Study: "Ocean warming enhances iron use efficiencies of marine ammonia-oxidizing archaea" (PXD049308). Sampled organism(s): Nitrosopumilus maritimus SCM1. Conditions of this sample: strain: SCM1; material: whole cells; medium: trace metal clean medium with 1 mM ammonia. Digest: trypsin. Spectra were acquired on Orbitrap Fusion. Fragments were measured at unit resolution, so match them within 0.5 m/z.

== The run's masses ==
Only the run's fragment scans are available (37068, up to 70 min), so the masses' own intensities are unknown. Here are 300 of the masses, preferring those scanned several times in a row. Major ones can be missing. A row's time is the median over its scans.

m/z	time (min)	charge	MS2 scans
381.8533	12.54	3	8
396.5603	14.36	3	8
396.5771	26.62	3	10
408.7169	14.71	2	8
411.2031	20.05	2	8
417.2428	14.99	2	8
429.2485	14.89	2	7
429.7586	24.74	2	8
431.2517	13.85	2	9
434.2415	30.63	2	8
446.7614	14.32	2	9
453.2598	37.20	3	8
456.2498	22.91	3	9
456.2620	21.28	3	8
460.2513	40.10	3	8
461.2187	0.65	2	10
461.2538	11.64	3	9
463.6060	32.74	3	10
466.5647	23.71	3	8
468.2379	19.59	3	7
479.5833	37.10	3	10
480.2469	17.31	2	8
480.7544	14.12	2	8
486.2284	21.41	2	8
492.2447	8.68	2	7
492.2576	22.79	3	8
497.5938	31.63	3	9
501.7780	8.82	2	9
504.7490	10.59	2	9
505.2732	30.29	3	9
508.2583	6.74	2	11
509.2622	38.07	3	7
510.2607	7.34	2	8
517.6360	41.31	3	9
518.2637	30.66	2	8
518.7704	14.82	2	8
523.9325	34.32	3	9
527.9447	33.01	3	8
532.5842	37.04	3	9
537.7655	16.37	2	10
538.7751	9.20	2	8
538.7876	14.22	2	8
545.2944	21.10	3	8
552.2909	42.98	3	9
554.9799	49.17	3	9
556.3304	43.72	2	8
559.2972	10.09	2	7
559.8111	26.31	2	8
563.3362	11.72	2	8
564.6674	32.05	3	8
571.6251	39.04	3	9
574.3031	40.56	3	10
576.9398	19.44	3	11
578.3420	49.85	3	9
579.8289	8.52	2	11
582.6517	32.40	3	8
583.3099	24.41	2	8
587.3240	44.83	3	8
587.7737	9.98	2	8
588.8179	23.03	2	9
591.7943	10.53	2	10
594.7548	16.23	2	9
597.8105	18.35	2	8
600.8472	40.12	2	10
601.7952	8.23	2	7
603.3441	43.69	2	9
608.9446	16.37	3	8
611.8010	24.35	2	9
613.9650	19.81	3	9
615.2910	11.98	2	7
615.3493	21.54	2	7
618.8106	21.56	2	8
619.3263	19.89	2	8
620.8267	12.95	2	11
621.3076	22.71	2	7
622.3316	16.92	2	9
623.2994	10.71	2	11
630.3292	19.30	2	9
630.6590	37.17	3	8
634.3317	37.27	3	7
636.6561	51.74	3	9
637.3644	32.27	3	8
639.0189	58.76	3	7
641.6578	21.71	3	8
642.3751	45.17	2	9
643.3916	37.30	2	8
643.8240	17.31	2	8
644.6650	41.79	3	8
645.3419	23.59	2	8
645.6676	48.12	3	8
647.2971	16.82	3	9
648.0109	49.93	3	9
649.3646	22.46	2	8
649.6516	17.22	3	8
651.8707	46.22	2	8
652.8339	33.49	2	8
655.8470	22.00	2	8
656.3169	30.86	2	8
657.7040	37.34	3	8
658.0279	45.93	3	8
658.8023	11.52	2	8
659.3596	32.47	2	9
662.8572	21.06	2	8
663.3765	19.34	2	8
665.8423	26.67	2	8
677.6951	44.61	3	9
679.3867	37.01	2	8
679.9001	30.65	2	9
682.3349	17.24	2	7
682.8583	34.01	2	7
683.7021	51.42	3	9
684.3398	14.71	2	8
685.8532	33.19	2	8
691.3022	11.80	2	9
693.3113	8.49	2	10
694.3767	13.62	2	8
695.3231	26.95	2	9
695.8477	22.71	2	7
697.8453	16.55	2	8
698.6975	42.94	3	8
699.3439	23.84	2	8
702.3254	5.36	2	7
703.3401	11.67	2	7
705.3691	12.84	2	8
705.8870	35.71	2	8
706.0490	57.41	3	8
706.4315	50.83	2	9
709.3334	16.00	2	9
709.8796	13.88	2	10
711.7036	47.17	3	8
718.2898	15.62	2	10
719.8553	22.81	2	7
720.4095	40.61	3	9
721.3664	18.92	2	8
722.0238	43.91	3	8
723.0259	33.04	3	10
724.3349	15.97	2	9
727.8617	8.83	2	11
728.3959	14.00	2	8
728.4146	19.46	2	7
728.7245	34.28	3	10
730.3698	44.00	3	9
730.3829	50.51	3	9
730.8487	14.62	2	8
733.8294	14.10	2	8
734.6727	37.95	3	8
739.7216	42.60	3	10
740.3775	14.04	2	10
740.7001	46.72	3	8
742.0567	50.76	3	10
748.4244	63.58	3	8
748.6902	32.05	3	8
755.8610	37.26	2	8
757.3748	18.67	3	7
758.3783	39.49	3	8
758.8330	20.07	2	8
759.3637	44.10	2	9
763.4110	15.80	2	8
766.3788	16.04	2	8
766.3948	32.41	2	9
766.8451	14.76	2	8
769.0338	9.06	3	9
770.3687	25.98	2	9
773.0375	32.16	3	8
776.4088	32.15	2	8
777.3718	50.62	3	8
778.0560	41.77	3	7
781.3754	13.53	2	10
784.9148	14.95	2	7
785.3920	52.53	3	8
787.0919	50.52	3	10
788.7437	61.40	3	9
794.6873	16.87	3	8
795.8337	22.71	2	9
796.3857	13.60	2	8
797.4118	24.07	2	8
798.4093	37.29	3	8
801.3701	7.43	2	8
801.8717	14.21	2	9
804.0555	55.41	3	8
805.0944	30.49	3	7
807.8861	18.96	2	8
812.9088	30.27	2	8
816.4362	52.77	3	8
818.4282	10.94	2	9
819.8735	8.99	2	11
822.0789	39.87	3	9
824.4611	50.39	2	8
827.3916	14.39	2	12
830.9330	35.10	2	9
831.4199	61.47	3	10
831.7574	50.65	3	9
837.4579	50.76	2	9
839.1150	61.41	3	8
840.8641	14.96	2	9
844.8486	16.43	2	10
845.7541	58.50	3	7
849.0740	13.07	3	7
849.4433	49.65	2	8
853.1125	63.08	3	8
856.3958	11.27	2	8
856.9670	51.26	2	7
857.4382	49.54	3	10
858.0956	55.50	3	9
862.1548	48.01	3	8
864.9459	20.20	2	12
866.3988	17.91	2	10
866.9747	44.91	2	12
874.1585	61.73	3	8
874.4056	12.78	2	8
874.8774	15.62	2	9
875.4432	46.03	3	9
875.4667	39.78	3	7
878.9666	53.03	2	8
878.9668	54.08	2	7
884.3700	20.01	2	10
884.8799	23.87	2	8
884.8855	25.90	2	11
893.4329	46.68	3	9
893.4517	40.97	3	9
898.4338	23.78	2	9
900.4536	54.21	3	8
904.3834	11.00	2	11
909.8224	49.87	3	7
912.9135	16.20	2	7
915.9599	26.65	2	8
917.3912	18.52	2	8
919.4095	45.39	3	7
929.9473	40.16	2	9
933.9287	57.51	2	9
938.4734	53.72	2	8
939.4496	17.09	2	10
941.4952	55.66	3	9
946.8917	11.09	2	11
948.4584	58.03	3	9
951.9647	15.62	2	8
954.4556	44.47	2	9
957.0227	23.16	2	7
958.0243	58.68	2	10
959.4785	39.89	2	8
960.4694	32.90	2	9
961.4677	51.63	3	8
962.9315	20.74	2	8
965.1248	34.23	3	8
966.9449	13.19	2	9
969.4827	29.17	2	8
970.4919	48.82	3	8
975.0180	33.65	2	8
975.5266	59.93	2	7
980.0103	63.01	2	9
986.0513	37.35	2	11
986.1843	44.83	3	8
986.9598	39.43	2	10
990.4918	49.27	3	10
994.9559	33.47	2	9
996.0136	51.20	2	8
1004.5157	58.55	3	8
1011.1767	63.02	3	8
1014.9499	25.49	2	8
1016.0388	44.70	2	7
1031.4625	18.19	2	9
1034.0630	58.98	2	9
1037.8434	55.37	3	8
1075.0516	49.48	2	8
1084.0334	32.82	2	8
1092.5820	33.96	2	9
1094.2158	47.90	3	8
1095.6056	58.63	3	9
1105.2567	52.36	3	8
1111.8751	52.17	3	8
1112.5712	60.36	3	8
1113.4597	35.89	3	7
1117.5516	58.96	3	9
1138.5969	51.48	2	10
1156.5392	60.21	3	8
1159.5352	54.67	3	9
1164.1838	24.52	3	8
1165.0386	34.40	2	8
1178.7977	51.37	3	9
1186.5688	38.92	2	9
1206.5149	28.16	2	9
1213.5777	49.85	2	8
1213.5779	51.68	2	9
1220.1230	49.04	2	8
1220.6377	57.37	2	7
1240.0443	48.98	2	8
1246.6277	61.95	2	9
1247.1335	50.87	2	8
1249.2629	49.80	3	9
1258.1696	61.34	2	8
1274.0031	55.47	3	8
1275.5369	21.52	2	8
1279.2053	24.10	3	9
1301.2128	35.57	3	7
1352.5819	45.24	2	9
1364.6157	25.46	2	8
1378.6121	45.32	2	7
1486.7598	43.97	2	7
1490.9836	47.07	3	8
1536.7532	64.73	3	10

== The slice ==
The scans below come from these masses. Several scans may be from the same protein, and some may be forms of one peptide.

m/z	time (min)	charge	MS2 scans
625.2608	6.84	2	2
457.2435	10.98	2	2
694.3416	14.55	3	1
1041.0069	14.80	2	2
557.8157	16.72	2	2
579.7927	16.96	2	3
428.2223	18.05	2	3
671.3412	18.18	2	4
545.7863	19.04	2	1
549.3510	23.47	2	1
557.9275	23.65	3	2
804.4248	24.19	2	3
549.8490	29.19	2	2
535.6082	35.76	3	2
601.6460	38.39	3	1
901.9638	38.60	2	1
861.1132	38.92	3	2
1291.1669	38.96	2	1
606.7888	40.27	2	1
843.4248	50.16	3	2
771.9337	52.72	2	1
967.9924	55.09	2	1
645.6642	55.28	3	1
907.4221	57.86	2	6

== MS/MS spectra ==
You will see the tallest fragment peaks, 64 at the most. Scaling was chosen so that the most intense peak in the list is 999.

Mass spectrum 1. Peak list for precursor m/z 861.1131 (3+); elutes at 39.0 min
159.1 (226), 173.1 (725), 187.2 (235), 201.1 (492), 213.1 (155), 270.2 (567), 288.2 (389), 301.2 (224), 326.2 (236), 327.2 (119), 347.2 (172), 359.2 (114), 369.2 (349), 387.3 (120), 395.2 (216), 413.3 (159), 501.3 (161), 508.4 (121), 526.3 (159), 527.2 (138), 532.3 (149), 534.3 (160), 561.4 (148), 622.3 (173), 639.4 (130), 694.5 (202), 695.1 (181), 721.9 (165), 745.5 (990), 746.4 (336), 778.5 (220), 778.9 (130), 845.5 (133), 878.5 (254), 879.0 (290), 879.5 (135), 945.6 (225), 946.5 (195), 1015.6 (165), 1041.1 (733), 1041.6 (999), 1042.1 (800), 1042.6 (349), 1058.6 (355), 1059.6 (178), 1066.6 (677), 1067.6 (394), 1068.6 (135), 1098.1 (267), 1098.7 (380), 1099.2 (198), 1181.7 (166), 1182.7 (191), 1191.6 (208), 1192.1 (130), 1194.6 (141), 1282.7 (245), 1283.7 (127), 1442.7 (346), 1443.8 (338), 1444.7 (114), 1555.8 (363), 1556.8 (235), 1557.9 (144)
Likeliest peptide: SLSVNPDLSIIC[Carbamidomethyl]TDPASHITLAEK
Chance of being right: 99%
Protein: Oxidoreductase domain protein (Nmar_0136, A9A1R5)
Fragment assignments:
| m/z | ion |
|---|---|
| 347.2 | y3 |
| 561.4 | y5 |
| 1066.6 | y10 |
| 1181.7 | y11 |
| 1282.7 | y12 |
| 1442.7 | y13 |
| 721.9 | y13++ |
| 1555.8 | y14 |
| 778.5 | y14++ |
| 878.5 | y16++ |
| 1041.1 | y19++ |
| 694.5 | y19+++ |
| 1098.1 | y20++ |
| 201.1 | b2 |
| 288.2 | b3 |
| 387.3 | b4 |
| 501.3 | b5 |
| 270.2 | b3-H2O |
| 369.2 | b4-H2O |
| 945.6 | b18-H2O++ |
| 173.1 | a2 |
| 359.2 | a4 |
| 1067.6 | y10 isotope |
| 1283.7 | y12 isotope |
| 1443.8 | y13 isotope |
| 1556.8 | y14 isotope |

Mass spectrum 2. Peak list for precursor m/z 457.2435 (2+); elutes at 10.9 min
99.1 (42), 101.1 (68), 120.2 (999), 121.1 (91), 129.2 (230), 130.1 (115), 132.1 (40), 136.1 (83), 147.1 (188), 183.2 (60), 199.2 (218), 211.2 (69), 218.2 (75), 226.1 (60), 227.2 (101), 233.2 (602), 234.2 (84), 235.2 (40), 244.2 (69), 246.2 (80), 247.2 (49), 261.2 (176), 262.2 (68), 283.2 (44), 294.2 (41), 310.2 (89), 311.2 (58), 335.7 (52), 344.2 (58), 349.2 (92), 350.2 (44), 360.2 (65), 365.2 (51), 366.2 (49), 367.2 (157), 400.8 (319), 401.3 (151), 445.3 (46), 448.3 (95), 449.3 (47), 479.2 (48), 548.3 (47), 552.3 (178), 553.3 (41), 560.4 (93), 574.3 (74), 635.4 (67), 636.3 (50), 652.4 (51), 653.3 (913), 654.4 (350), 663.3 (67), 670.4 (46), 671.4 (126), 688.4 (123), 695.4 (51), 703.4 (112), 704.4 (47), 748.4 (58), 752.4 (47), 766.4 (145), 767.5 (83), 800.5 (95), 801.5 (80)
Likeliest peptide: FLTGQGYK
Chance of being right: 99%
Protein: Signal recognition particle 54 kDa protein (srp54, A9A214)
Fragment assignments:
| m/z | ion |
|---|---|
| 147.1 | y1 |
| 310.2 | y2 |
| 367.2 | y3 |
| 552.3 | y5 |
| 653.3 | y6 |
| 766.4 | y7 |
| 261.2 | b2 |
| 129.2 | y1-H2O |
| 349.2 | y3-H2O |
| 635.4 | y6-H2O |
| 748.4 | y7-H2O |
| 344.2 | b3-H2O |
| 401.3 | b4-H2O |
| 233.2 | a2 |
| 448.3 | p-H2O++ |
| 136.1 | Y immonium |
| 553.3 | y5 isotope |
| 654.4 | y6 isotope |

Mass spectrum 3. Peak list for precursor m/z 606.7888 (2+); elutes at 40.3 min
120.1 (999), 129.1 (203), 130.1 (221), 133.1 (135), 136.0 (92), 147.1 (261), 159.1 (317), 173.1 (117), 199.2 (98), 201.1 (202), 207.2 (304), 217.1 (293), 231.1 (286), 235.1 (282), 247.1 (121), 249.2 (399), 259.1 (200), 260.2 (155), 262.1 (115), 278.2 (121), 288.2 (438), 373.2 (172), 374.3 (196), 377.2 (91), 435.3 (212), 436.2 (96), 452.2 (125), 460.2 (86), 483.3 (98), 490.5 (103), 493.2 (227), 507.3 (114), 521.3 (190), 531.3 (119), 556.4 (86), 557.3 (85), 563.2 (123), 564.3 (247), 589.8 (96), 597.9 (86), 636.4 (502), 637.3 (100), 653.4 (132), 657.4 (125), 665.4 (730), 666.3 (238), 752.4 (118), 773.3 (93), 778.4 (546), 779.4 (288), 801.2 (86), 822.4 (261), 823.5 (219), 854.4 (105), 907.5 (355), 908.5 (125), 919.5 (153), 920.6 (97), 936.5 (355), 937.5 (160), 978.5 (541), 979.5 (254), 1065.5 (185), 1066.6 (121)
Likeliest peptide: EFNWDFNIK
Chance of being right: 99%
Protein: Oxidoreductase domain protein (Nmar_0136, A9A1R5)
Fragment assignments:
| m/z | ion |
|---|---|
| 147.1 | y1 |
| 374.3 | y3 |
| 521.3 | y4 |
| 636.4 | y5 |
| 822.4 | y6 |
| 936.5 | y7 |
| 129.1 | y1-H2O |
| 130.1 | y1-NH3 |
| 919.5 | y7-NH3 |
| 259.1 | b2-H2O |
| 373.2 | b3-H2O |
| 249.2 | a2 |
| 597.9 | p-H2O++ |
| 120.1 | F immonium |
| 159.1 | W immonium |
| 637.3 | y5 isotope |
| 920.6 | y7-NH3 isotope |
| 937.5 | y7 isotope |

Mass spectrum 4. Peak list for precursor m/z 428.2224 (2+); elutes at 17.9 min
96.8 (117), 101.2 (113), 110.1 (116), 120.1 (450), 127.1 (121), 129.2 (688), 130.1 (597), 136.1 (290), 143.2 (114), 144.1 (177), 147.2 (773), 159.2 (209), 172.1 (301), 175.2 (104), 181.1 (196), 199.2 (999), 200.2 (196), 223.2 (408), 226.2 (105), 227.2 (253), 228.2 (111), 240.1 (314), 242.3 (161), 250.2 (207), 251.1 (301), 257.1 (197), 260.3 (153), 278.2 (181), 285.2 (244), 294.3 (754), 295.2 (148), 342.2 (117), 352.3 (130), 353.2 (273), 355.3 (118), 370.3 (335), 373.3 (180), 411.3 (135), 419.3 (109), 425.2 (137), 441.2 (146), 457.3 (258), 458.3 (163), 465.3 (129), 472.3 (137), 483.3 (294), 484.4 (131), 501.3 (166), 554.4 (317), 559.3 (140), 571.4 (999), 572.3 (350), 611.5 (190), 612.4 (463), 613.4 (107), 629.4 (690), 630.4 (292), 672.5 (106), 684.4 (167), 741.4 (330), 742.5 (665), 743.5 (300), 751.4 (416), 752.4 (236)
Likeliest peptide: NGLNYFK
Chance of being right: 99%
Protein: Signal recognition particle 54 kDa protein (srp54, A9A214)
Fragment assignments:
| m/z | ion |
|---|---|
| 147.2 | y1 |
| 294.3 | y2 |
| 457.3 | y3 |
| 571.4 | y4 |
| 684.4 | y5 |
| 741.4 | y6 |
| 172.1 | b2 |
| 285.2 | b3 |
| 129.2 | y1-H2O |
| 144.1 | a2 |
| 257.1 | a3 |
| 419.3 | p-H2O++ |
| 120.1 | F immonium |
| 136.1 | Y immonium |
| 572.3 | y4 isotope |

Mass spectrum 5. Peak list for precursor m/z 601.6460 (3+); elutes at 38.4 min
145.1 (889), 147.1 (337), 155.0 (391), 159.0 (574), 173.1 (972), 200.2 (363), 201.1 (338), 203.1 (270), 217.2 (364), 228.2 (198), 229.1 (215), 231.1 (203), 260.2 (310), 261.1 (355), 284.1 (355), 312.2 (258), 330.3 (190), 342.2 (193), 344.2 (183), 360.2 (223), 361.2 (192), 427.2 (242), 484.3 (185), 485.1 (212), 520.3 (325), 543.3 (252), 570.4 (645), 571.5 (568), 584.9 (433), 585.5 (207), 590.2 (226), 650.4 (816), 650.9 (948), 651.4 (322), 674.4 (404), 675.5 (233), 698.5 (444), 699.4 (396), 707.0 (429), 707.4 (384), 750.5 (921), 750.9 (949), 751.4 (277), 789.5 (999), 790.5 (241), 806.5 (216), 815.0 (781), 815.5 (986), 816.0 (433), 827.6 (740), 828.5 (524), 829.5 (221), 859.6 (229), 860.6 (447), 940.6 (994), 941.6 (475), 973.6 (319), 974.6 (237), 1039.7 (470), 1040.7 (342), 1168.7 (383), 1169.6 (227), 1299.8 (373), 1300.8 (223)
Likeliest peptide: DTKPTIDGWDALETLK
Chance of being right: 90%
Protein: Oxidoreductase domain protein (Nmar_0136, A9A1R5)
Fragment assignments:
| m/z | ion |
|---|---|
| 147.1 | y1 |
| 260.2 | y2 |
| 674.4 | y6 |
| 789.5 | y7 |
| 217.2 | b2 |
| 173.1 | b3++ |
| 543.3 | b5 |
| 344.2 | y3-NH3 |
| 585.5 | y5-H2O |
| 159.0 | W immonium |
| 675.5 | y6 isotope |
| 790.5 | y7 isotope |

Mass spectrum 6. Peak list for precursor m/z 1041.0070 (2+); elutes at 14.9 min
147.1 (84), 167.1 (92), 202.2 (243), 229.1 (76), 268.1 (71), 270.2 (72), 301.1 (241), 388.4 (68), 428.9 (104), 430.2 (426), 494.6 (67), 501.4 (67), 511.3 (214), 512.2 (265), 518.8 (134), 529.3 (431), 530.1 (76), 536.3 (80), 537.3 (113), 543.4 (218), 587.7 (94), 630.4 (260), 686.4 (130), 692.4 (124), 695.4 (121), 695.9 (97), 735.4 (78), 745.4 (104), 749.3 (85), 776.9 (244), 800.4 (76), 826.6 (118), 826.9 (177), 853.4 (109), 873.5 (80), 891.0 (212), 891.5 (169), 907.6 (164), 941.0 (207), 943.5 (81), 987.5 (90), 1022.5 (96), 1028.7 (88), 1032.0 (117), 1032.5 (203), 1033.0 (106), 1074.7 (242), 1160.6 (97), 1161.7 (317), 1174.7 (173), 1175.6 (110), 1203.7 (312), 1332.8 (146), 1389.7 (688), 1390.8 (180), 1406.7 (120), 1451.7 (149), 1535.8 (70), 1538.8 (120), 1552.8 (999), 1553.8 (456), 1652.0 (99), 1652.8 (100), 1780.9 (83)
Likeliest peptide: SNVEVYGEESNKDSPSIVK
Chance of being right: 99%
Protein: Signal recognition particle 54 kDa protein (srp54, A9A214)
Fragment assignments:
| m/z | ion |
|---|---|
| 147.1 | y1 |
| 543.4 | y5 |
| 630.4 | y6 |
| 745.4 | y7 |
| 873.5 | y8 |
| 987.5 | y9 |
| 494.6 | y9++ |
| 1074.7 | y10 |
| 1203.7 | y11 |
| 1332.8 | y12 |
| 1389.7 | y13 |
| 695.4 | y13++ |
| 1552.8 | y14 |
| 776.9 | y14++ |
| 1652.0 | y15 |
| 826.6 | y15++ |
| 1780.9 | y16 |
| 891.0 | y16++ |
| 202.2 | b2 |
| 301.1 | b3 |
| 430.2 | b4 |
| 529.3 | b5 |
| 692.4 | b6 |
| 749.3 | b7 |
| 1451.7 | b13 |
| 1538.8 | b14 |
| 229.1 | y2-NH3 |
| 686.4 | y13-H2O++ |
| 1535.8 | y14-NH3 |
| 511.3 | b5-H2O |
| 512.2 | b5-NH3 |
| 501.4 | a5 |
| 1032.0 | p-H2O++ |
| 530.1 | b5 isotope |
| 1390.8 | y13 isotope |
| 1553.8 | y14 isotope |
| 1652.8 | y15 isotope |

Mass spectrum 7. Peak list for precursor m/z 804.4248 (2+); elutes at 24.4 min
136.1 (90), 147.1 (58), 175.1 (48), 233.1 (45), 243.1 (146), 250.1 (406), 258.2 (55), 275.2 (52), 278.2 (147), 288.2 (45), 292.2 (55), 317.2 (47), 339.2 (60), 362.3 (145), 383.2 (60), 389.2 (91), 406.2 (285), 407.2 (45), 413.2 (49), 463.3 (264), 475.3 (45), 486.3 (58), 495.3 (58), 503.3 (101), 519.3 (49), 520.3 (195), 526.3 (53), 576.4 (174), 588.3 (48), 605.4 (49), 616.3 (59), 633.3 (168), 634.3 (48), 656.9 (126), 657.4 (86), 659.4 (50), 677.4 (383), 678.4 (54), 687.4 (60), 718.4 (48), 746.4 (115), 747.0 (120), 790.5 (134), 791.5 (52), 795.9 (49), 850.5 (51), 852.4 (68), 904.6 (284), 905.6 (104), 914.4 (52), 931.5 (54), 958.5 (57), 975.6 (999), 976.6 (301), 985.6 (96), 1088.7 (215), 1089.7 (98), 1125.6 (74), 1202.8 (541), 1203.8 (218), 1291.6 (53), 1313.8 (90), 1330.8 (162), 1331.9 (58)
Likeliest peptide: NYQNIANITITSQK
Chance of being right: 99%
Protein: Oxidoreductase domain protein (Nmar_0136, A9A1R5)
Fragment assignments:
| m/z | ion |
|---|---|
| 147.1 | y1 |
| 275.2 | y2 |
| 362.3 | y3 |
| 463.3 | y4 |
| 576.4 | y5 |
| 677.4 | y6 |
| 790.5 | y7 |
| 904.6 | y8 |
| 975.6 | y9 |
| 1088.7 | y10 |
| 1202.8 | y11 |
| 1330.8 | y12 |
| 278.2 | b2 |
| 406.2 | b3 |
| 520.3 | b4 |
| 633.3 | b5 |
| 931.5 | b8 |
| 258.2 | y2-NH3 |
| 659.4 | y6-H2O |
| 958.5 | y9-NH3 |
| 1313.8 | y12-NH3 |
| 656.9 | y12-H2O++ |
| 389.2 | b3-NH3 |
| 503.3 | b4-NH3 |
| 616.3 | b5-NH3 |
| 687.4 | b6-NH3 |
| 914.4 | b8-NH3 |
| 250.1 | a2 |
| 605.4 | a5 |
| 136.1 | Y immonium |
| 407.2 | b3 isotope |
| 634.3 | b5 isotope |
| 678.4 | y6 isotope |
| 791.5 | y7 isotope |
| 905.6 | y8 isotope |
| 976.6 | y9 isotope |
| 1089.7 | y10 isotope |
| 1203.8 | y11 isotope |
| 1331.9 | y12 isotope |

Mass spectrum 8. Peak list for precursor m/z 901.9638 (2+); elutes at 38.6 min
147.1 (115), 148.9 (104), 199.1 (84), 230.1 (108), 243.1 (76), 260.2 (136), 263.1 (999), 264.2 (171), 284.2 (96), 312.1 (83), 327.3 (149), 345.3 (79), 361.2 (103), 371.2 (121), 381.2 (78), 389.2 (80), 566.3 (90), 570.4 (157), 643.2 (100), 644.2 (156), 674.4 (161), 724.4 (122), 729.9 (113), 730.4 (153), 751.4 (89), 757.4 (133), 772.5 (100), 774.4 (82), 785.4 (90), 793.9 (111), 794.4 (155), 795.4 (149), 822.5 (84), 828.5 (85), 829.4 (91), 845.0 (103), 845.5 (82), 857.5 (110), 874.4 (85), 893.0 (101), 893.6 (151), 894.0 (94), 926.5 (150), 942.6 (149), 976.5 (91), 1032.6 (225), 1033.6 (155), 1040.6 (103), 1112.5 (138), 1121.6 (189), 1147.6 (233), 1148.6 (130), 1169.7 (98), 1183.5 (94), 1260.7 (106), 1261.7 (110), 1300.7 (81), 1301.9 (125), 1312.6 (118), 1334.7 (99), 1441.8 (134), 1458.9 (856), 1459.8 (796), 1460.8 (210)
Same neutral mass as scan 5, at another charge and at about the same time. Shared peaks include that scan's y1, y2 and y6.
Likeliest peptide: DTKPTIDGWDALETLK
Chance of being right: 99%
Protein: Oxidoreductase domain protein (Nmar_0136, A9A1R5)
Fragment assignments:
| m/z | ion |
|---|---|
| 147.1 | y1 |
| 260.2 | y2 |
| 361.2 | y3 |
| 674.4 | y6 |
| 1032.6 | y9 |
| 1147.6 | y10 |
| 1260.7 | y11 |
| 1458.9 | y13 |
| 729.9 | y13++ |
| 793.9 | y14++ |
| 345.3 | b3 |
| 828.5 | b8 |
| 243.1 | y2-NH3 |
| 1441.8 | y13-NH3 |
| 199.1 | b2-H2O |
| 327.3 | b3-H2O |
| 1112.5 | b10-NH3 |
| 1183.5 | b11-NH3 |
| 772.5 | y7-NH3 or b14++ |
| 893.0 | p-H2O++ |
| 1033.6 | y9 isotope |
| 1148.6 | y10 isotope |
| 1459.8 | y13 isotope |

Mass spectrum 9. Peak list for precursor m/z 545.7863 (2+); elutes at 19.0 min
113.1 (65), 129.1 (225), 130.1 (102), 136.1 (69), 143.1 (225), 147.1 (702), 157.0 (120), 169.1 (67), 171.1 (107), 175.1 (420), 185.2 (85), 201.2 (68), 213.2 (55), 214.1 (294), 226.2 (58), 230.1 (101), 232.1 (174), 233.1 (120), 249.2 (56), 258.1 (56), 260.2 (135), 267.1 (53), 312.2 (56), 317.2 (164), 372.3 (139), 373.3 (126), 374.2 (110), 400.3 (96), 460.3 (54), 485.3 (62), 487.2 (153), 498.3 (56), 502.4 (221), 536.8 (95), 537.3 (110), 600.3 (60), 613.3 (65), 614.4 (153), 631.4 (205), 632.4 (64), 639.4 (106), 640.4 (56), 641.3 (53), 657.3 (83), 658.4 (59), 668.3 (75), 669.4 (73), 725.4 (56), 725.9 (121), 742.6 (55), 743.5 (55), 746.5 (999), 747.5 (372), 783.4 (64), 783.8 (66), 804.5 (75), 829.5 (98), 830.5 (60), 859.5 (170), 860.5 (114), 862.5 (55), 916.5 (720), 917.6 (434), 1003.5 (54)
Likeliest peptide: SSGIDEELIK
Chance of being right: 99%
Protein: Signal recognition particle 54 kDa protein (srp54, A9A214)
Fragment assignments:
| m/z | ion |
|---|---|
| 260.2 | y2 |
| 373.3 | y3 |
| 502.4 | y4 |
| 631.4 | y5 |
| 746.5 | y6 |
| 859.5 | y7 |
| 916.5 | y8 |
| 1003.5 | y9 |
| 175.1 | b2 |
| 232.1 | b3 |
| 460.3 | b5 |
| 129.1 | y1-H2O |
| 485.3 | y4-NH3 |
| 614.4 | y5-NH3 |
| 157.0 | b2-H2O |
| 214.1 | b3-H2O |
| 317.2 | a4 |
| 147.1 | y1 or a2 |
| 536.8 | p-H2O++ |
| 632.4 | y5 isotope |
| 747.5 | y6 isotope |
| 860.5 | y7 isotope |
| 917.6 | y8 isotope |

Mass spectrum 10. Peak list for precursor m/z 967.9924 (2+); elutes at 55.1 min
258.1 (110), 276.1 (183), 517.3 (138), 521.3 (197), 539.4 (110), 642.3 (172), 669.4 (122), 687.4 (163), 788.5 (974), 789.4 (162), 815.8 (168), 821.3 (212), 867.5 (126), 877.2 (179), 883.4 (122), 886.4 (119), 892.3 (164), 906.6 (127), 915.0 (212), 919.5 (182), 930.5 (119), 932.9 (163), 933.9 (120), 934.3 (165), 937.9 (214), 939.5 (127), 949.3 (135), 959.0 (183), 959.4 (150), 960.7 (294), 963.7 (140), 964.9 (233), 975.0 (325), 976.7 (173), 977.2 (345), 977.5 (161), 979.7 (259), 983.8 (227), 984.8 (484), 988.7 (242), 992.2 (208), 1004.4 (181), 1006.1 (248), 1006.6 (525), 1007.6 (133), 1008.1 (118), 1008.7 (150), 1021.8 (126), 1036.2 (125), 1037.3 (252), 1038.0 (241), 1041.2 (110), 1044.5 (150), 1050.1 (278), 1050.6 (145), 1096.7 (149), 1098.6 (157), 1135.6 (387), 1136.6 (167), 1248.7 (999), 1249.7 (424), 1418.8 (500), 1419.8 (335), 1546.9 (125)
Likeliest peptide: MGSLQGILESMPGLSGMVK
Chance of being right: 99%
Protein: Signal recognition particle 54 kDa protein (srp54, A9A214)
Fragment assignments:
| m/z | ion |
|---|---|
| 521.3 | y5 |
| 788.5 | y8 |
| 919.5 | y9 |
| 1006.6 | y10 |
| 1135.6 | y11 |
| 1248.7 | y12 |
| 1418.8 | y14 |
| 1546.9 | y15 |
| 276.1 | b3 |
| 517.3 | b5 |
| 687.4 | b7 |
| 258.1 | b3-H2O |
| 669.4 | b7-H2O |
| 959.0 | p-H2O++ |
| 789.4 | y8 isotope |
| 1007.6 | y10 isotope |
| 1136.6 | y11 isotope |
| 1249.7 | y12 isotope |
| 1419.8 | y14 isotope |

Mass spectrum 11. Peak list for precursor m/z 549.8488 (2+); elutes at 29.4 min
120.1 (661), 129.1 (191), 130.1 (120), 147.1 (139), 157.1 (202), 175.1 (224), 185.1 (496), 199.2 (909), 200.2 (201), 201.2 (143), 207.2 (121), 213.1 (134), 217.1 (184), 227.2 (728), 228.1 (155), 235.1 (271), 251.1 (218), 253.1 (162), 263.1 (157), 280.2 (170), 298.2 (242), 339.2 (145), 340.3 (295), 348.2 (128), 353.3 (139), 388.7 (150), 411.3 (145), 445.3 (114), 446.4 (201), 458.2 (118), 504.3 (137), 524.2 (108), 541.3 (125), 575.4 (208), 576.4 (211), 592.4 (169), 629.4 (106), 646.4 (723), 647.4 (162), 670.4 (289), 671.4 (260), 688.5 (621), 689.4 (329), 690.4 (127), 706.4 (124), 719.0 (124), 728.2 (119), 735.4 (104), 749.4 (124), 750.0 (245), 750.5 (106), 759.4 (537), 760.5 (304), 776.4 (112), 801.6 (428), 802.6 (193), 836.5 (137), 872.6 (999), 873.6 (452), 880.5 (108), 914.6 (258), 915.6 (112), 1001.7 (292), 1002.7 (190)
Likeliest peptide: IILLGIQGSGK
Chance of being right: 99%
Protein: Signal recognition particle 54 kDa protein (srp54, A9A214)
Fragment assignments:
| m/z | ion |
|---|---|
| 147.1 | y1 |
| 348.2 | y4 |
| 646.4 | y7 |
| 759.4 | y8 |
| 872.6 | y9 |
| 227.2 | b2 |
| 340.3 | b3 |
| 129.1 | y1-H2O |
| 199.2 | a2 |
| 647.4 | y7 isotope |
| 760.5 | y8 isotope |
| 873.6 | y9 isotope |

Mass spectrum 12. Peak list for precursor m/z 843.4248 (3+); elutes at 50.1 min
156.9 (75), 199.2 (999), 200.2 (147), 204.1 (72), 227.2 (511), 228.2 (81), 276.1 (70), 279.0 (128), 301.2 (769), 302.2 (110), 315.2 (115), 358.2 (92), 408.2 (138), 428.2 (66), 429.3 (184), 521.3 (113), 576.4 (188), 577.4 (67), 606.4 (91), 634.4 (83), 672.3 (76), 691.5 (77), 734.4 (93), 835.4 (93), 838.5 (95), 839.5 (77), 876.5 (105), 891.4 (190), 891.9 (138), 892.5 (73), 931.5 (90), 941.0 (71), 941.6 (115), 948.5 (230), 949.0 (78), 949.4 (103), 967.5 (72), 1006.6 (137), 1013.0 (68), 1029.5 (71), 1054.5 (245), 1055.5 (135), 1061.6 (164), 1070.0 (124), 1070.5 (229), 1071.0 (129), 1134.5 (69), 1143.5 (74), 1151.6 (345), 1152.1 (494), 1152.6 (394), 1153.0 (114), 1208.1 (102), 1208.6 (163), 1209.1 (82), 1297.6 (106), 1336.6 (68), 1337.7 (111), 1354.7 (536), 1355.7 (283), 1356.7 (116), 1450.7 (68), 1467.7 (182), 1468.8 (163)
Likeliest peptide: ILYDELSNLLGNESEFDFKPGK
Chance of being right: 99%
Protein: Signal recognition particle 54 kDa protein (srp54, A9A214)
Fragment assignments:
| m/z | ion |
|---|---|
| 204.1 | y2 |
| 301.2 | y3 |
| 429.3 | y4 |
| 576.4 | y5 |
| 691.5 | y6 |
| 838.5 | y7 |
| 967.5 | y8 |
| 1054.5 | y9 |
| 1297.6 | y11 |
| 1354.7 | y12 |
| 1467.7 | y13 |
| 734.4 | y13++ |
| 891.4 | y16++ |
| 1070.0 | y19++ |
| 1151.6 | y20++ |
| 1208.1 | y21++ |
| 227.2 | b2 |
| 634.4 | b5 |
| 948.5 | b8 |
| 1061.6 | b9 |
| 1336.6 | y12-H2O |
| 1450.7 | y13-NH3 |
| 931.5 | b8-NH3 |
| 199.2 | a2 |
| 606.4 | a5 |
| 577.4 | y5 isotope |
| 1055.5 | y9 isotope |
| 1355.7 | y12 isotope |
| 1468.8 | y13 isotope |

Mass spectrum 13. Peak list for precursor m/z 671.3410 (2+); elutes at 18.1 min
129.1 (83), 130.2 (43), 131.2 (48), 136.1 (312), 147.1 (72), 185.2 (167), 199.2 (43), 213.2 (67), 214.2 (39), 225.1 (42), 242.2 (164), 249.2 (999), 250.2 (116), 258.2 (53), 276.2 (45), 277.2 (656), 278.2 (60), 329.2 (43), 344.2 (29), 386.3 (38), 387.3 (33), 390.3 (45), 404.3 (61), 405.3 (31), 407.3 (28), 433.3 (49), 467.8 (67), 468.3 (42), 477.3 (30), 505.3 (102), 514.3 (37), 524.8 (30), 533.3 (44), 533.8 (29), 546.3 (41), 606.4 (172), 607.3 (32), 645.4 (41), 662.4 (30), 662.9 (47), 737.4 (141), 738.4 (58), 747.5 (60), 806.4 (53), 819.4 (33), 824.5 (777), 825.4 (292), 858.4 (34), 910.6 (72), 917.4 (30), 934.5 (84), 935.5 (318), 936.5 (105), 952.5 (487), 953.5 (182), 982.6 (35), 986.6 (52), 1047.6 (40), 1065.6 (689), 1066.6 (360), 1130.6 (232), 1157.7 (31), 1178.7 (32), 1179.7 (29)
Likeliest peptide: YIIQSMTTQEK
Chance of being right: 99%
Protein: Signal recognition particle 54 kDa protein (srp54, A9A214)
Fragment assignments:
| m/z | ion |
|---|---|
| 147.1 | y1 |
| 276.2 | y2 |
| 404.3 | y3 |
| 505.3 | y4 |
| 606.4 | y5 |
| 737.4 | y6 |
| 824.5 | y7 |
| 952.5 | y8 |
| 1065.6 | y9 |
| 533.3 | y9++ |
| 277.2 | b2 |
| 390.3 | b3 |
| 129.1 | y1-H2O |
| 258.2 | y2-H2O |
| 386.3 | y3-H2O |
| 806.4 | y7-H2O |
| 934.5 | y8-H2O |
| 935.5 | y8-NH3 |
| 1047.6 | y9-H2O |
| 819.4 | b7-H2O |
| 249.2 | a2 |
| 662.4 | p-H2O++ |
| 607.3 | y5 isotope |
| 738.4 | y6 isotope |
| 825.4 | y7 isotope |
| 936.5 | y8-NH3 isotope |
| 953.5 | y8 isotope |

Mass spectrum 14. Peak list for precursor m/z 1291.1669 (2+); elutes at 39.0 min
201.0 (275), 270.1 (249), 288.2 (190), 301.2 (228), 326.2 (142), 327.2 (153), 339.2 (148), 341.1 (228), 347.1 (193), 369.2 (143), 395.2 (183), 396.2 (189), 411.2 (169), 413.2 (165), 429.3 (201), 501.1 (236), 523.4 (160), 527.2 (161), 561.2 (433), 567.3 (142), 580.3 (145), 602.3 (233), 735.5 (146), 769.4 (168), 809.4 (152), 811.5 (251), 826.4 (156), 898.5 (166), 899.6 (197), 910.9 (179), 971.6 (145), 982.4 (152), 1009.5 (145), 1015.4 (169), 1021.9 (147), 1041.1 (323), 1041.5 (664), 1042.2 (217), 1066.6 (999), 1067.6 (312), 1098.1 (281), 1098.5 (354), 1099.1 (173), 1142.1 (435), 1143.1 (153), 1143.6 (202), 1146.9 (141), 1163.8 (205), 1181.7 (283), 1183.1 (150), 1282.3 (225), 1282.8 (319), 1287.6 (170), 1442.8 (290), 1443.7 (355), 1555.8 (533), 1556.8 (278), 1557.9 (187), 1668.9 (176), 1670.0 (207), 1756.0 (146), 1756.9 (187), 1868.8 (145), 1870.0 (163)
Same neutral mass as scan 1, in a different charge state and at about the same time. Shared peaks include scan 1's y5, y10, y11, y12, y13, y14, y19++ and y20++.
Likeliest peptide: SLSVNPDLSIIC[Carbamidomethyl]TDPASHITLAEK
Chance of being right: 99%
Protein: Oxidoreductase domain protein (Nmar_0136, A9A1R5)
Fragment assignments:
| m/z | ion |
|---|---|
| 347.1 | y3 |
| 561.2 | y5 |
| 811.5 | y7 |
| 898.5 | y8 |
| 1066.6 | y10 |
| 1181.7 | y11 |
| 1282.8 | y12 |
| 1442.8 | y13 |
| 1555.8 | y14 |
| 1668.9 | y15 |
| 1756.0 | y16 |
| 1868.8 | y17 |
| 1041.1 | y19++ |
| 1098.5 | y20++ |
| 201.0 | b2 |
| 288.2 | b3 |
| 501.1 | b5 |
| 826.4 | b8 |
| 270.1 | b3-H2O |
| 369.2 | b4-H2O |
| 580.3 | b6-H2O |
| 809.4 | b8-NH3 |
| 1009.5 | b10-NH3 |
| 1282.3 | p-H2O++ |
| 1067.6 | y10 isotope |
| 1556.8 | y14 isotope |
| 1670.0 | y15 isotope |
| 1756.9 | y16 isotope |
| 1870.0 | y17 isotope |

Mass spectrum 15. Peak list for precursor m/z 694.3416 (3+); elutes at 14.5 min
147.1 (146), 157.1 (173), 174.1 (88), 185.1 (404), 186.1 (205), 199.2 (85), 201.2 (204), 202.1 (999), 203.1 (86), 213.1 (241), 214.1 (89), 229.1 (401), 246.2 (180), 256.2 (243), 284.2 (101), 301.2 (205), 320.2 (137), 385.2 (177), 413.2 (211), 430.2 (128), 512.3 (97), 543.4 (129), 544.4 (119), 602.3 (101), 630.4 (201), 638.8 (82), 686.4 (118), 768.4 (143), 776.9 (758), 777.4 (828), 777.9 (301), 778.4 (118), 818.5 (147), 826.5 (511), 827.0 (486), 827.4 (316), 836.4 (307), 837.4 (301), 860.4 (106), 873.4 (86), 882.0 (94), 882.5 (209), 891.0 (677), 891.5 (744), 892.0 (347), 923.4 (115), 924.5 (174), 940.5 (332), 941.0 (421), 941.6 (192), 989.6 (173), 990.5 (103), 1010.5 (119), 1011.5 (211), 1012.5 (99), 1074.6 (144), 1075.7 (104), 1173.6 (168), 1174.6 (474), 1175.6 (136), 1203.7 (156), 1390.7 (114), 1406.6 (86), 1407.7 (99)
Same neutral mass as scan 6, in a different charge state and at about the same time. Shared peaks include that scan's y5, y6, y8, y10, y11, y14++, y15++ and y16++.
Likeliest peptide: SNVEVYGEESNKDSPSIVK
Chance of being right: 99%
Protein: Signal recognition particle 54 kDa protein (srp54, A9A214)
Fragment assignments:
| m/z | ion |
|---|---|
| 147.1 | y1 |
| 246.2 | y2 |
| 543.4 | y5 |
| 630.4 | y6 |
| 873.4 | y8 |
| 1074.6 | y10 |
| 1203.7 | y11 |
| 602.3 | y11++ |
| 776.9 | y14++ |
| 826.5 | y15++ |
| 891.0 | y16++ |
| 940.5 | y17++ |
| 202.1 | b2 |
| 301.2 | b3 |
| 430.2 | b4 |
| 818.5 | b15++ |
| 686.4 | y13-H2O++ |
| 882.0 | y16-H2O++ |
| 185.1 | b2-NH3 |
| 284.2 | b3-NH3 |
| 413.2 | b4-NH3 |
| 860.4 | b8-H2O |
| 174.1 | a2 |
| 512.3 | b5-NH3 or y14-H2O+++ |
| 1075.7 | y10 isotope |

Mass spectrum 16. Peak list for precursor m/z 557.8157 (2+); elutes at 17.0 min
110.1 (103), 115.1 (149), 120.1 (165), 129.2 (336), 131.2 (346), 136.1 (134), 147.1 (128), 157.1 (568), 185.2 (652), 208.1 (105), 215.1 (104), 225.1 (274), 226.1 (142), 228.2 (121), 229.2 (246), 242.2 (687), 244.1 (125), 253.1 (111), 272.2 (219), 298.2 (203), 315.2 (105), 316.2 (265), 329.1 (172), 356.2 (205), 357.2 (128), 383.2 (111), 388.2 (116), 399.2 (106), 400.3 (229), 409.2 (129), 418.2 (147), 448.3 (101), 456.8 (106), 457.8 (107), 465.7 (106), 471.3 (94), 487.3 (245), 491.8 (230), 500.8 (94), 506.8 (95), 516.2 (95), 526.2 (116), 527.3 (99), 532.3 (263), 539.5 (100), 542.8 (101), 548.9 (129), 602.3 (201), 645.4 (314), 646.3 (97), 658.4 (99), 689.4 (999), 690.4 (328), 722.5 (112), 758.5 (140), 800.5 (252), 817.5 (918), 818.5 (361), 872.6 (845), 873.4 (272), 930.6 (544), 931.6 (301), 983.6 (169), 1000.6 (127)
Likeliest peptide: ALLQSDVNVR
Chance of being right: 99%
Protein: Signal recognition particle 54 kDa protein (srp54, A9A214)
Fragment assignments:
| m/z | ion |
|---|---|
| 388.2 | y3 |
| 487.3 | y4 |
| 602.3 | y5 |
| 689.4 | y6 |
| 817.5 | y7 |
| 930.6 | y8 |
| 185.2 | b2 |
| 298.2 | b3 |
| 800.5 | y7-NH3 |
| 157.1 | a2 or y1-H2O |
| 409.2 | b4-NH3 or y7++ |
| 548.9 | p-H2O++ |
| 690.4 | y6 isotope |
| 818.5 | y7 isotope |
| 931.6 | y8 isotope |

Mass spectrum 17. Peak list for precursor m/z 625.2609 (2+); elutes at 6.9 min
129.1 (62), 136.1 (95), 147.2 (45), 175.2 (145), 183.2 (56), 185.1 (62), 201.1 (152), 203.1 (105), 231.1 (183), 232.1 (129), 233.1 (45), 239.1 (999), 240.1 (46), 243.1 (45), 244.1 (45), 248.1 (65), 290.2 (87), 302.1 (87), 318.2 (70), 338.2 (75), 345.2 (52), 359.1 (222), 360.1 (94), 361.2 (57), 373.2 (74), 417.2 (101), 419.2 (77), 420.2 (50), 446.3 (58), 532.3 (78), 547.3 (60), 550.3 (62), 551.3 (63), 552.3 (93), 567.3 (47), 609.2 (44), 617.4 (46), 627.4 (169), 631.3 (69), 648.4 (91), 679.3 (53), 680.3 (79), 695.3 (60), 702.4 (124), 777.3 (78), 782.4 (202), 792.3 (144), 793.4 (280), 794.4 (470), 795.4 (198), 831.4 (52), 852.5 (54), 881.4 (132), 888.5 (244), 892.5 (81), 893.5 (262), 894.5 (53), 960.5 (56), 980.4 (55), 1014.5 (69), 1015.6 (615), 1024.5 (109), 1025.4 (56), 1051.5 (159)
Likeliest peptide: DDQVNQMEDR
Chance of being right: 90%
Protein: Signal recognition particle 54 kDa protein (srp54, A9A214)
Fragment assignments:
| m/z | ion |
|---|---|
| 175.2 | y1 |
| 290.2 | y2 |
| 419.2 | y3 |
| 550.3 | y4 |
| 792.3 | y6 |
| 446.3 | y7++ |
| 231.1 | b2 |
| 359.1 | b3 |
| 831.4 | b7 |
| 960.5 | b8 |
| 532.3 | y4-H2O |
| 203.1 | a2 |

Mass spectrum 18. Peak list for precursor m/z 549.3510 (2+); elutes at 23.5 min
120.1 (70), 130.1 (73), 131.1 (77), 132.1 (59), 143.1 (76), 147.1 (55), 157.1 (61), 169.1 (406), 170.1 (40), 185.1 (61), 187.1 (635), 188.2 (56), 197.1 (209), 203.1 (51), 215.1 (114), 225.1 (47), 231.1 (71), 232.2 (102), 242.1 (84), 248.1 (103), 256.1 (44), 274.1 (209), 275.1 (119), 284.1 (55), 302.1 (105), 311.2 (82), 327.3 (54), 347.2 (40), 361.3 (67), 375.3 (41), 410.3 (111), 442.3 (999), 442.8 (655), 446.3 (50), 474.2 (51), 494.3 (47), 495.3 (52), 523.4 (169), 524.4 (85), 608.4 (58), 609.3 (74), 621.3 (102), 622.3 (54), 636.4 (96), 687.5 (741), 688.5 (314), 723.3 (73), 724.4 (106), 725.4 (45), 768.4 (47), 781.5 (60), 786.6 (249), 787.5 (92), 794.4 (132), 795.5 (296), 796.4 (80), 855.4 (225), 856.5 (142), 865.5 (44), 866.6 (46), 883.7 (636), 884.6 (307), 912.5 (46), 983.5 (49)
Likeliest peptide: TIPVGGVIITK
Chance of being right: 99%
Protein: Signal recognition particle 54 kDa protein (srp54, A9A214)
Fragment assignments:
| m/z | ion |
|---|---|
| 147.1 | y1 |
| 248.1 | y2 |
| 361.3 | y3 |
| 474.2 | y4 |
| 687.5 | y7 |
| 786.6 | y8 |
| 883.7 | y9 |
| 442.3 | y9++ |
| 215.1 | b2 |
| 130.1 | y1-NH3 |
| 231.1 | y2-NH3 |
| 768.4 | y8-H2O |
| 865.5 | y9-H2O |
| 866.6 | y9-NH3 |
| 197.1 | b2-H2O |
| 187.1 | a2 |
| 284.1 | a3 |
| 688.5 | y7 isotope |
| 787.5 | y8 isotope |
| 884.6 | y9 isotope |

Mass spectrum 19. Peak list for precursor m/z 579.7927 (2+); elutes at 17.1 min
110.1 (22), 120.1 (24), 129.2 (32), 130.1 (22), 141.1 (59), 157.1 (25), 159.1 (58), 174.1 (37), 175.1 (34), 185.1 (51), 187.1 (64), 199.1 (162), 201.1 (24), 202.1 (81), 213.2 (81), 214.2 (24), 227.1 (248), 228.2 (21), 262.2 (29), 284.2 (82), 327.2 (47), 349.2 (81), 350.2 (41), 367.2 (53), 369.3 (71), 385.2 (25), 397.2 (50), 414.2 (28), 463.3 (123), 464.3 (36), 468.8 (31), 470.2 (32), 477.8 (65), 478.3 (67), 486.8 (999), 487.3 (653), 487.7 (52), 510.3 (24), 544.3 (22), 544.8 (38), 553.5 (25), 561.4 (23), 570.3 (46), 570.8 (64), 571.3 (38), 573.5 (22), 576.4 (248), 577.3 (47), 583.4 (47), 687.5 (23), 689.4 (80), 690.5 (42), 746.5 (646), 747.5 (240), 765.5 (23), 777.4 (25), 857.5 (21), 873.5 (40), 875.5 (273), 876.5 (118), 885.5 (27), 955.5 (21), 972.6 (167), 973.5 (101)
Likeliest peptide: ADPEGLLNSSR
Chance of being right: 99%
Protein: Signal recognition particle 54 kDa protein (srp54, A9A214)
Fragment assignments:
| m/z | ion |
|---|---|
| 262.2 | y2 |
| 349.2 | y3 |
| 463.3 | y4 |
| 576.4 | y5 |
| 689.4 | y6 |
| 746.5 | y7 |
| 875.5 | y8 |
| 972.6 | y9 |
| 486.8 | y9++ |
| 544.3 | y10++ |
| 187.1 | b2 |
| 284.2 | b3 |
| 470.2 | b5 |
| 583.4 | b6 |
| 157.1 | y1-H2O |
| 857.5 | y8-H2O |
| 955.5 | y9-NH3 |
| 159.1 | a2 |
| 385.2 | a4 |
| 464.3 | y4 isotope |
| 577.3 | y5 isotope |
| 690.5 | y6 isotope |
| 747.5 | y7 isotope |
| 876.5 | y8 isotope |
| 973.5 | y9 isotope |

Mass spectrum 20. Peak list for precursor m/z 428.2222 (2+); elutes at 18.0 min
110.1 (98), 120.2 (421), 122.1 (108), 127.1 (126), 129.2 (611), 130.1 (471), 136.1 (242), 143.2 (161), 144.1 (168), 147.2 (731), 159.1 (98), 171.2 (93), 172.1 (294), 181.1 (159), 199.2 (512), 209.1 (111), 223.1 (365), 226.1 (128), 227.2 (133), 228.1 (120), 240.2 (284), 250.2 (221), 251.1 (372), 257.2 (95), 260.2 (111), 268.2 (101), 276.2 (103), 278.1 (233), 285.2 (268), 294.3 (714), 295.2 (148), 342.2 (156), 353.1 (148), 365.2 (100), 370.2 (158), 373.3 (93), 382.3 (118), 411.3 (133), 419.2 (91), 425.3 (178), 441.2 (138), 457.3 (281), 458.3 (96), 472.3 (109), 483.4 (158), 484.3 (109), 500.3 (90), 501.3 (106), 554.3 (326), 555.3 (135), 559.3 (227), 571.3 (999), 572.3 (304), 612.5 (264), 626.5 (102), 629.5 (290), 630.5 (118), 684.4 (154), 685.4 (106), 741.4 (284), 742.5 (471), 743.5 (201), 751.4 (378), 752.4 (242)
Same precursor as scan 4 and at about the same time. Shared peaks include that scan's b2, b3, y1, y2, y3, y4, y5 and y6.
Likeliest peptide: NGLNYFK
Chance of being right: 99%
Protein: Signal recognition particle 54 kDa protein (srp54, A9A214)
Fragment assignments:
| m/z | ion |
|---|---|
| 147.2 | y1 |
| 294.3 | y2 |
| 457.3 | y3 |
| 571.3 | y4 |
| 684.4 | y5 |
| 741.4 | y6 |
| 172.1 | b2 |
| 285.2 | b3 |
| 129.2 | y1-H2O |
| 276.2 | y2-H2O |
| 268.2 | b3-NH3 |
| 144.1 | a2 |
| 257.2 | a3 |
| 419.2 | p-H2O++ |
| 120.2 | F immonium |
| 136.1 | Y immonium |
| 458.3 | y3 isotope |
| 572.3 | y4 isotope |

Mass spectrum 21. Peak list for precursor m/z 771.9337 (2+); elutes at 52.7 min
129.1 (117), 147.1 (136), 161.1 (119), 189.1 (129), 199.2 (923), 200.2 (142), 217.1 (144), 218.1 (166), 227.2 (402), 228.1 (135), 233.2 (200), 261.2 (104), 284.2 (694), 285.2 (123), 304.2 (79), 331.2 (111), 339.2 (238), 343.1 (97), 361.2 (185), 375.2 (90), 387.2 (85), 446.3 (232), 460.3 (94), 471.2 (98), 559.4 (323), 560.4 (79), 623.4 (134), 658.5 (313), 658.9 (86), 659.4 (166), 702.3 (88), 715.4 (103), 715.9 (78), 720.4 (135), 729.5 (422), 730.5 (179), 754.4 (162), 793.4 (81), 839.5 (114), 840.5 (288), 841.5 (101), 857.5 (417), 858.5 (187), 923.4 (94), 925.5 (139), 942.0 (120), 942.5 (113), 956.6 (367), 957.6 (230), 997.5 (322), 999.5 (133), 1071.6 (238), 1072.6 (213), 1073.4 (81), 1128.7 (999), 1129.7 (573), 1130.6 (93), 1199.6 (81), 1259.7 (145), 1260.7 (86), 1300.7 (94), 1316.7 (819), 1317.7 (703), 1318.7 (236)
Likeliest peptide: LLGMGDVQAVLDLAK
Chance of being right: 99%
Protein: Signal recognition particle 54 kDa protein (srp54, A9A214)
Fragment assignments:
| m/z | ion |
|---|---|
| 147.1 | y1 |
| 218.1 | y2 |
| 331.2 | y3 |
| 446.3 | y4 |
| 559.4 | y5 |
| 658.5 | y6 |
| 729.5 | y7 |
| 857.5 | y8 |
| 956.6 | y9 |
| 1071.6 | y10 |
| 1128.7 | y11 |
| 1259.7 | y12 |
| 1316.7 | y13 |
| 658.9 | y13++ |
| 715.4 | y14++ |
| 227.2 | b2 |
| 284.2 | b3 |
| 129.1 | y1-H2O |
| 839.5 | y8-H2O |
| 840.5 | y8-NH3 |
| 199.2 | a2 |
| 387.2 | a4 |
| 560.4 | y5 isotope |
| 730.5 | y7 isotope |
| 841.5 | y8-NH3 isotope |
| 858.5 | y8 isotope |
| 957.6 | y9 isotope |
| 1129.7 | y11 isotope |
| 1260.7 | y12 isotope |
| 1317.7 | y13 isotope |

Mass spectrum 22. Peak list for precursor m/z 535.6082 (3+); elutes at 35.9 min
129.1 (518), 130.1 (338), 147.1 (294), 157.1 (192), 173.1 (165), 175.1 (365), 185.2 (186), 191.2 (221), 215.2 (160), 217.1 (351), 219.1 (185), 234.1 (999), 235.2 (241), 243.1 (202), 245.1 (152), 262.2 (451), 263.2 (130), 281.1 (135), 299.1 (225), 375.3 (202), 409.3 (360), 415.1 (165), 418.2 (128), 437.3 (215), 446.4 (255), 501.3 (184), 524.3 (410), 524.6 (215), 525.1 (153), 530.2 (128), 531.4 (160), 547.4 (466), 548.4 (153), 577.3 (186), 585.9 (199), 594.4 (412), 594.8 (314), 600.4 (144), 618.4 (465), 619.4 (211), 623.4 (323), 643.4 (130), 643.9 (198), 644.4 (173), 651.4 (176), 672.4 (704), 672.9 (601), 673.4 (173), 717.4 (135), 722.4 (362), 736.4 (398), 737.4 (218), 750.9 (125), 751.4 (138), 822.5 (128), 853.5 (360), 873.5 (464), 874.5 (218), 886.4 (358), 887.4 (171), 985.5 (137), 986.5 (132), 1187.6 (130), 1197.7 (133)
Likeliest peptide: NFGVNSLHIVDFDK
Chance of being right: 99%
Protein: Oxidoreductase domain protein (Nmar_0136, A9A1R5)
Fragment assignments:
| m/z | ion |
|---|---|
| 147.1 | y1 |
| 409.3 | y3 |
| 524.3 | y4 |
| 623.4 | y5 |
| 736.4 | y6 |
| 873.5 | y7 |
| 437.3 | y7++ |
| 1187.6 | y10 |
| 594.4 | y10++ |
| 643.9 | y11++ |
| 418.2 | b4 |
| 129.1 | y1-H2O |
| 234.1 | a2 |
| 245.1 | b2-NH3 or y2-NH3 |
| 262.2 | y2 or b2 |
| 672.4 | y12++ or b12++ |
| 737.4 | y6 isotope |
| 874.5 | y7 isotope |

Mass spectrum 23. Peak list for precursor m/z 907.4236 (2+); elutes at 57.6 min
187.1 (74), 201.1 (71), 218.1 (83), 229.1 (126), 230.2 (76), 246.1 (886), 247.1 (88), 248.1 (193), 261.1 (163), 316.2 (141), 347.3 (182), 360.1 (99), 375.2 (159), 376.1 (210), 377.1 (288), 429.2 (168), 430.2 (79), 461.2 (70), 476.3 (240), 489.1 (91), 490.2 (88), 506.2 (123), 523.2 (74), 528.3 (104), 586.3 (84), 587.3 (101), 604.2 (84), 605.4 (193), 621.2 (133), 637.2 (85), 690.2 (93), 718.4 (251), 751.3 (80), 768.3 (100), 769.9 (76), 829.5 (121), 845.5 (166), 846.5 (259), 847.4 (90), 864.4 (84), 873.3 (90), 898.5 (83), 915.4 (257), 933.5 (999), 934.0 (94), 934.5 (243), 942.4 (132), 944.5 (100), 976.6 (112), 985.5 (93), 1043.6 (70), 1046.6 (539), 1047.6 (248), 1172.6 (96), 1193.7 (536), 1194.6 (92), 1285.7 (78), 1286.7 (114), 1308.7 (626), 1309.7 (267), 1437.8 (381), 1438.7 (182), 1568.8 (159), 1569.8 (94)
Likeliest peptide: MNMEDFLSQLEEVTK
Chance of being right: 99%
Protein: Signal recognition particle 54 kDa protein (srp54, A9A214)
Fragment assignments:
| m/z | ion |
|---|---|
| 248.1 | y2 |
| 347.3 | y3 |
| 476.3 | y4 |
| 605.4 | y5 |
| 718.4 | y6 |
| 846.5 | y7 |
| 933.5 | y8 |
| 1046.6 | y9 |
| 1193.7 | y10 |
| 1308.7 | y11 |
| 1437.8 | y12 |
| 1568.8 | y13 |
| 246.1 | b2 |
| 377.1 | b3 |
| 506.2 | b4 |
| 621.2 | b5 |
| 768.3 | b6 |
| 587.3 | y5-H2O |
| 829.5 | y7-NH3 |
| 229.1 | b2-NH3 |
| 360.1 | b3-NH3 |
| 489.1 | b4-NH3 |
| 604.2 | b5-NH3 |
| 751.3 | b6-NH3 |
| 864.4 | b7-NH3 |
| 218.1 | a2 |
| 898.5 | p-H2O++ |
| 847.4 | y7 isotope |
| 1047.6 | y9 isotope |
| 1194.6 | y10 isotope |
| 1309.7 | y11 isotope |
| 1438.7 | y12 isotope |
| 1569.8 | y13 isotope |

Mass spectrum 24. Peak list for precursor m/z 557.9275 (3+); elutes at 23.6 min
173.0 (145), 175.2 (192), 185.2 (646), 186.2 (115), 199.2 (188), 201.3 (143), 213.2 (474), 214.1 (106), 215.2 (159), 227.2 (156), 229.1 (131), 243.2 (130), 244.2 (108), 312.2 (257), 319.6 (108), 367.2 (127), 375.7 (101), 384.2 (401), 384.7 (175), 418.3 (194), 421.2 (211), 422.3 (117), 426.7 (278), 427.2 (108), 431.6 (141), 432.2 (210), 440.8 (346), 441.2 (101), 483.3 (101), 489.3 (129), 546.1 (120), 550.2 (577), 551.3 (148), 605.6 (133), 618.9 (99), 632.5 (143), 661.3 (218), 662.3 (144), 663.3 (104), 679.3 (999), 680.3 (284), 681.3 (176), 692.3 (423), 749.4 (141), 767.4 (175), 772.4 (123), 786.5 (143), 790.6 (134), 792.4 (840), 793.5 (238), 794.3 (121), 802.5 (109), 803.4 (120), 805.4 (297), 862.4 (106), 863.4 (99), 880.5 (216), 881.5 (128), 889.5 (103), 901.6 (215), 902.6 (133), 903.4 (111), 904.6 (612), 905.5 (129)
Likeliest peptide: HKEEQDLLEEMDR
Chance of being right: 99%
Protein: Signal recognition particle 54 kDa protein (srp54, A9A214)
Fragment assignments:
| m/z | ion |
|---|---|
| 175.2 | y1 |
| 421.2 | y3 |
| 550.2 | y4 |
| 679.3 | y5 |
| 792.4 | y6 |
| 767.4 | b6 |
| 384.2 | b6++ |
| 880.5 | b7 |
| 440.8 | b7++ |
| 661.3 | y5-H2O |
| 862.4 | b7-H2O |
| 367.2 | a3 |
| 749.4 | b12++ or b6-H2O |
| 551.3 | y4 isotope |
| 680.3 | y5 isotope |
| 793.5 | y6 isotope |
| 881.5 | b7 isotope |

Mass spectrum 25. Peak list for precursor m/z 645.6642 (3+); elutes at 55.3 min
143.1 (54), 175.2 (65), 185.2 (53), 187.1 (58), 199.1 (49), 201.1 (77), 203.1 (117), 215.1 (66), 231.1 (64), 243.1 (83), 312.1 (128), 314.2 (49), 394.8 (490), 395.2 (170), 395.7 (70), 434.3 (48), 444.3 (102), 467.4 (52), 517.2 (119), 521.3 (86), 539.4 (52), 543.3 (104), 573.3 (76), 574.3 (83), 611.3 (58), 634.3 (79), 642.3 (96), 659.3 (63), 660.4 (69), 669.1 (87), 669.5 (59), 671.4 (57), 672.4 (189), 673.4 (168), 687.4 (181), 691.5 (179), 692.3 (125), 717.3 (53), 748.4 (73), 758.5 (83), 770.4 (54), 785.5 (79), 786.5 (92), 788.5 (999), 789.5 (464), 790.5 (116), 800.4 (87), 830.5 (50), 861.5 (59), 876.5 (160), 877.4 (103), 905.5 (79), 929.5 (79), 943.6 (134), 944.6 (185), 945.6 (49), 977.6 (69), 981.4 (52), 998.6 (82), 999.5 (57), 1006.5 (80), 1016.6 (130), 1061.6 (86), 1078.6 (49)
The same neutral mass as scan 10, in a different charge state and at about the same time. Recurring here: scan 10's b5, b7, y5, y8 and y10.
Likeliest peptide: MGSLQGILESMPGLSGMVK
Chance of being right: 99%
Protein: Signal recognition particle 54 kDa protein (srp54, A9A214)
Fragment assignments:
| m/z | ion |
|---|---|
| 434.3 | y4 |
| 521.3 | y5 |
| 634.3 | y6 |
| 691.5 | y7 |
| 788.5 | y8 |
| 394.8 | y8++ |
| 1006.5 | y10 |
| 830.5 | y16++ |
| 517.2 | b5 |
| 574.3 | b6 |
| 687.4 | b7 |
| 800.4 | b8 |
| 929.5 | b9 |
| 1016.6 | b10 |
| 770.4 | y8-H2O |
| 672.4 | y13-H2O++ |
| 642.3 | b13-H2O++ |
| 659.3 | a7 |
| 789.5 | y8 isotope |

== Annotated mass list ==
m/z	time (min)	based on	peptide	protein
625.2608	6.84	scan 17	DDQVNQMEDR	srp54
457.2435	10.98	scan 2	FLTGQGYK	srp54
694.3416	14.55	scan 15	SNVEVYGEESNKDSPSIVK	srp54
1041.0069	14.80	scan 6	SNVEVYGEESNKDSPSIVK	srp54
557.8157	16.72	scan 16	ALLQSDVNVR	srp54
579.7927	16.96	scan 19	ADPEGLLNSSR	srp54
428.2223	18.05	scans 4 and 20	NGLNYFK	srp54
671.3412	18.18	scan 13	YIIQSMTTQEK	srp54
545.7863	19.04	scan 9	SSGIDEELIK	srp54
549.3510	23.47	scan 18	TIPVGGVIITK	srp54
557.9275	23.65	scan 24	HKEEQDLLEEMDR	srp54
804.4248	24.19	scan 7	NYQNIANITITSQK	Oxidoreductase domain protein (A9A1R5)
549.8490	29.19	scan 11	IILLGIQGSGK	srp54
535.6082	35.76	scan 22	NFGVNSLHIVDFDK	Oxidoreductase domain protein (A9A1R5)
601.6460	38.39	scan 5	DTKPTIDGWDALETLK	Oxidoreductase domain protein (A9A1R5)
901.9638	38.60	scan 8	DTKPTIDGWDALETLK	Oxidoreductase domain protein (A9A1R5)
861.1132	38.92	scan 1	SLSVNPDLSIIC[Carbamidomethyl]TDPASHITLAEK	Oxidoreductase domain protein (A9A1R5)
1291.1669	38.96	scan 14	SLSVNPDLSIIC[Carbamidomethyl]TDPASHITLAEK	Oxidoreductase domain protein (A9A1R5)
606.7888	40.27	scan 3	EFNWDFNIK	Oxidoreductase domain protein (A9A1R5)
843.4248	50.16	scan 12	ILYDELSNLLGNESEFDFKPGK	srp54
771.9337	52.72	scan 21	LLGMGDVQAVLDLAK	srp54
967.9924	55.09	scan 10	MGSLQGILESMPGLSGMVK	srp54
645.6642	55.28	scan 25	MGSLQGILESMPGLSGMVK	srp54
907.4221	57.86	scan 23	MNMEDFLSQLEEVTK	srp54

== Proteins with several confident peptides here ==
- Scans 1, 3, 5, 7, 8, 14 and 22: 5 peptides of Oxidoreductase domain protein (Nmar_0136, A9A1R5). These scans cover residues 31-44, 65-88, 256-264, 269-282 and 314-329 of its 348 residues.
- Scans 2, 4, 6, 9, 10, 11, 12, 13, 15, 16, 17, 18, 19, 20, 21, 23, 24 and 25: 15 peptides of Signal recognition particle 54 kDa protein (srp54, A9A214). These scans cover residues 19-28, 37-46, 77-98, 102-112, 122-129, 153-178, 193-205, 237-247, 292-306, 325-368 and 374-395 of its 442 residues.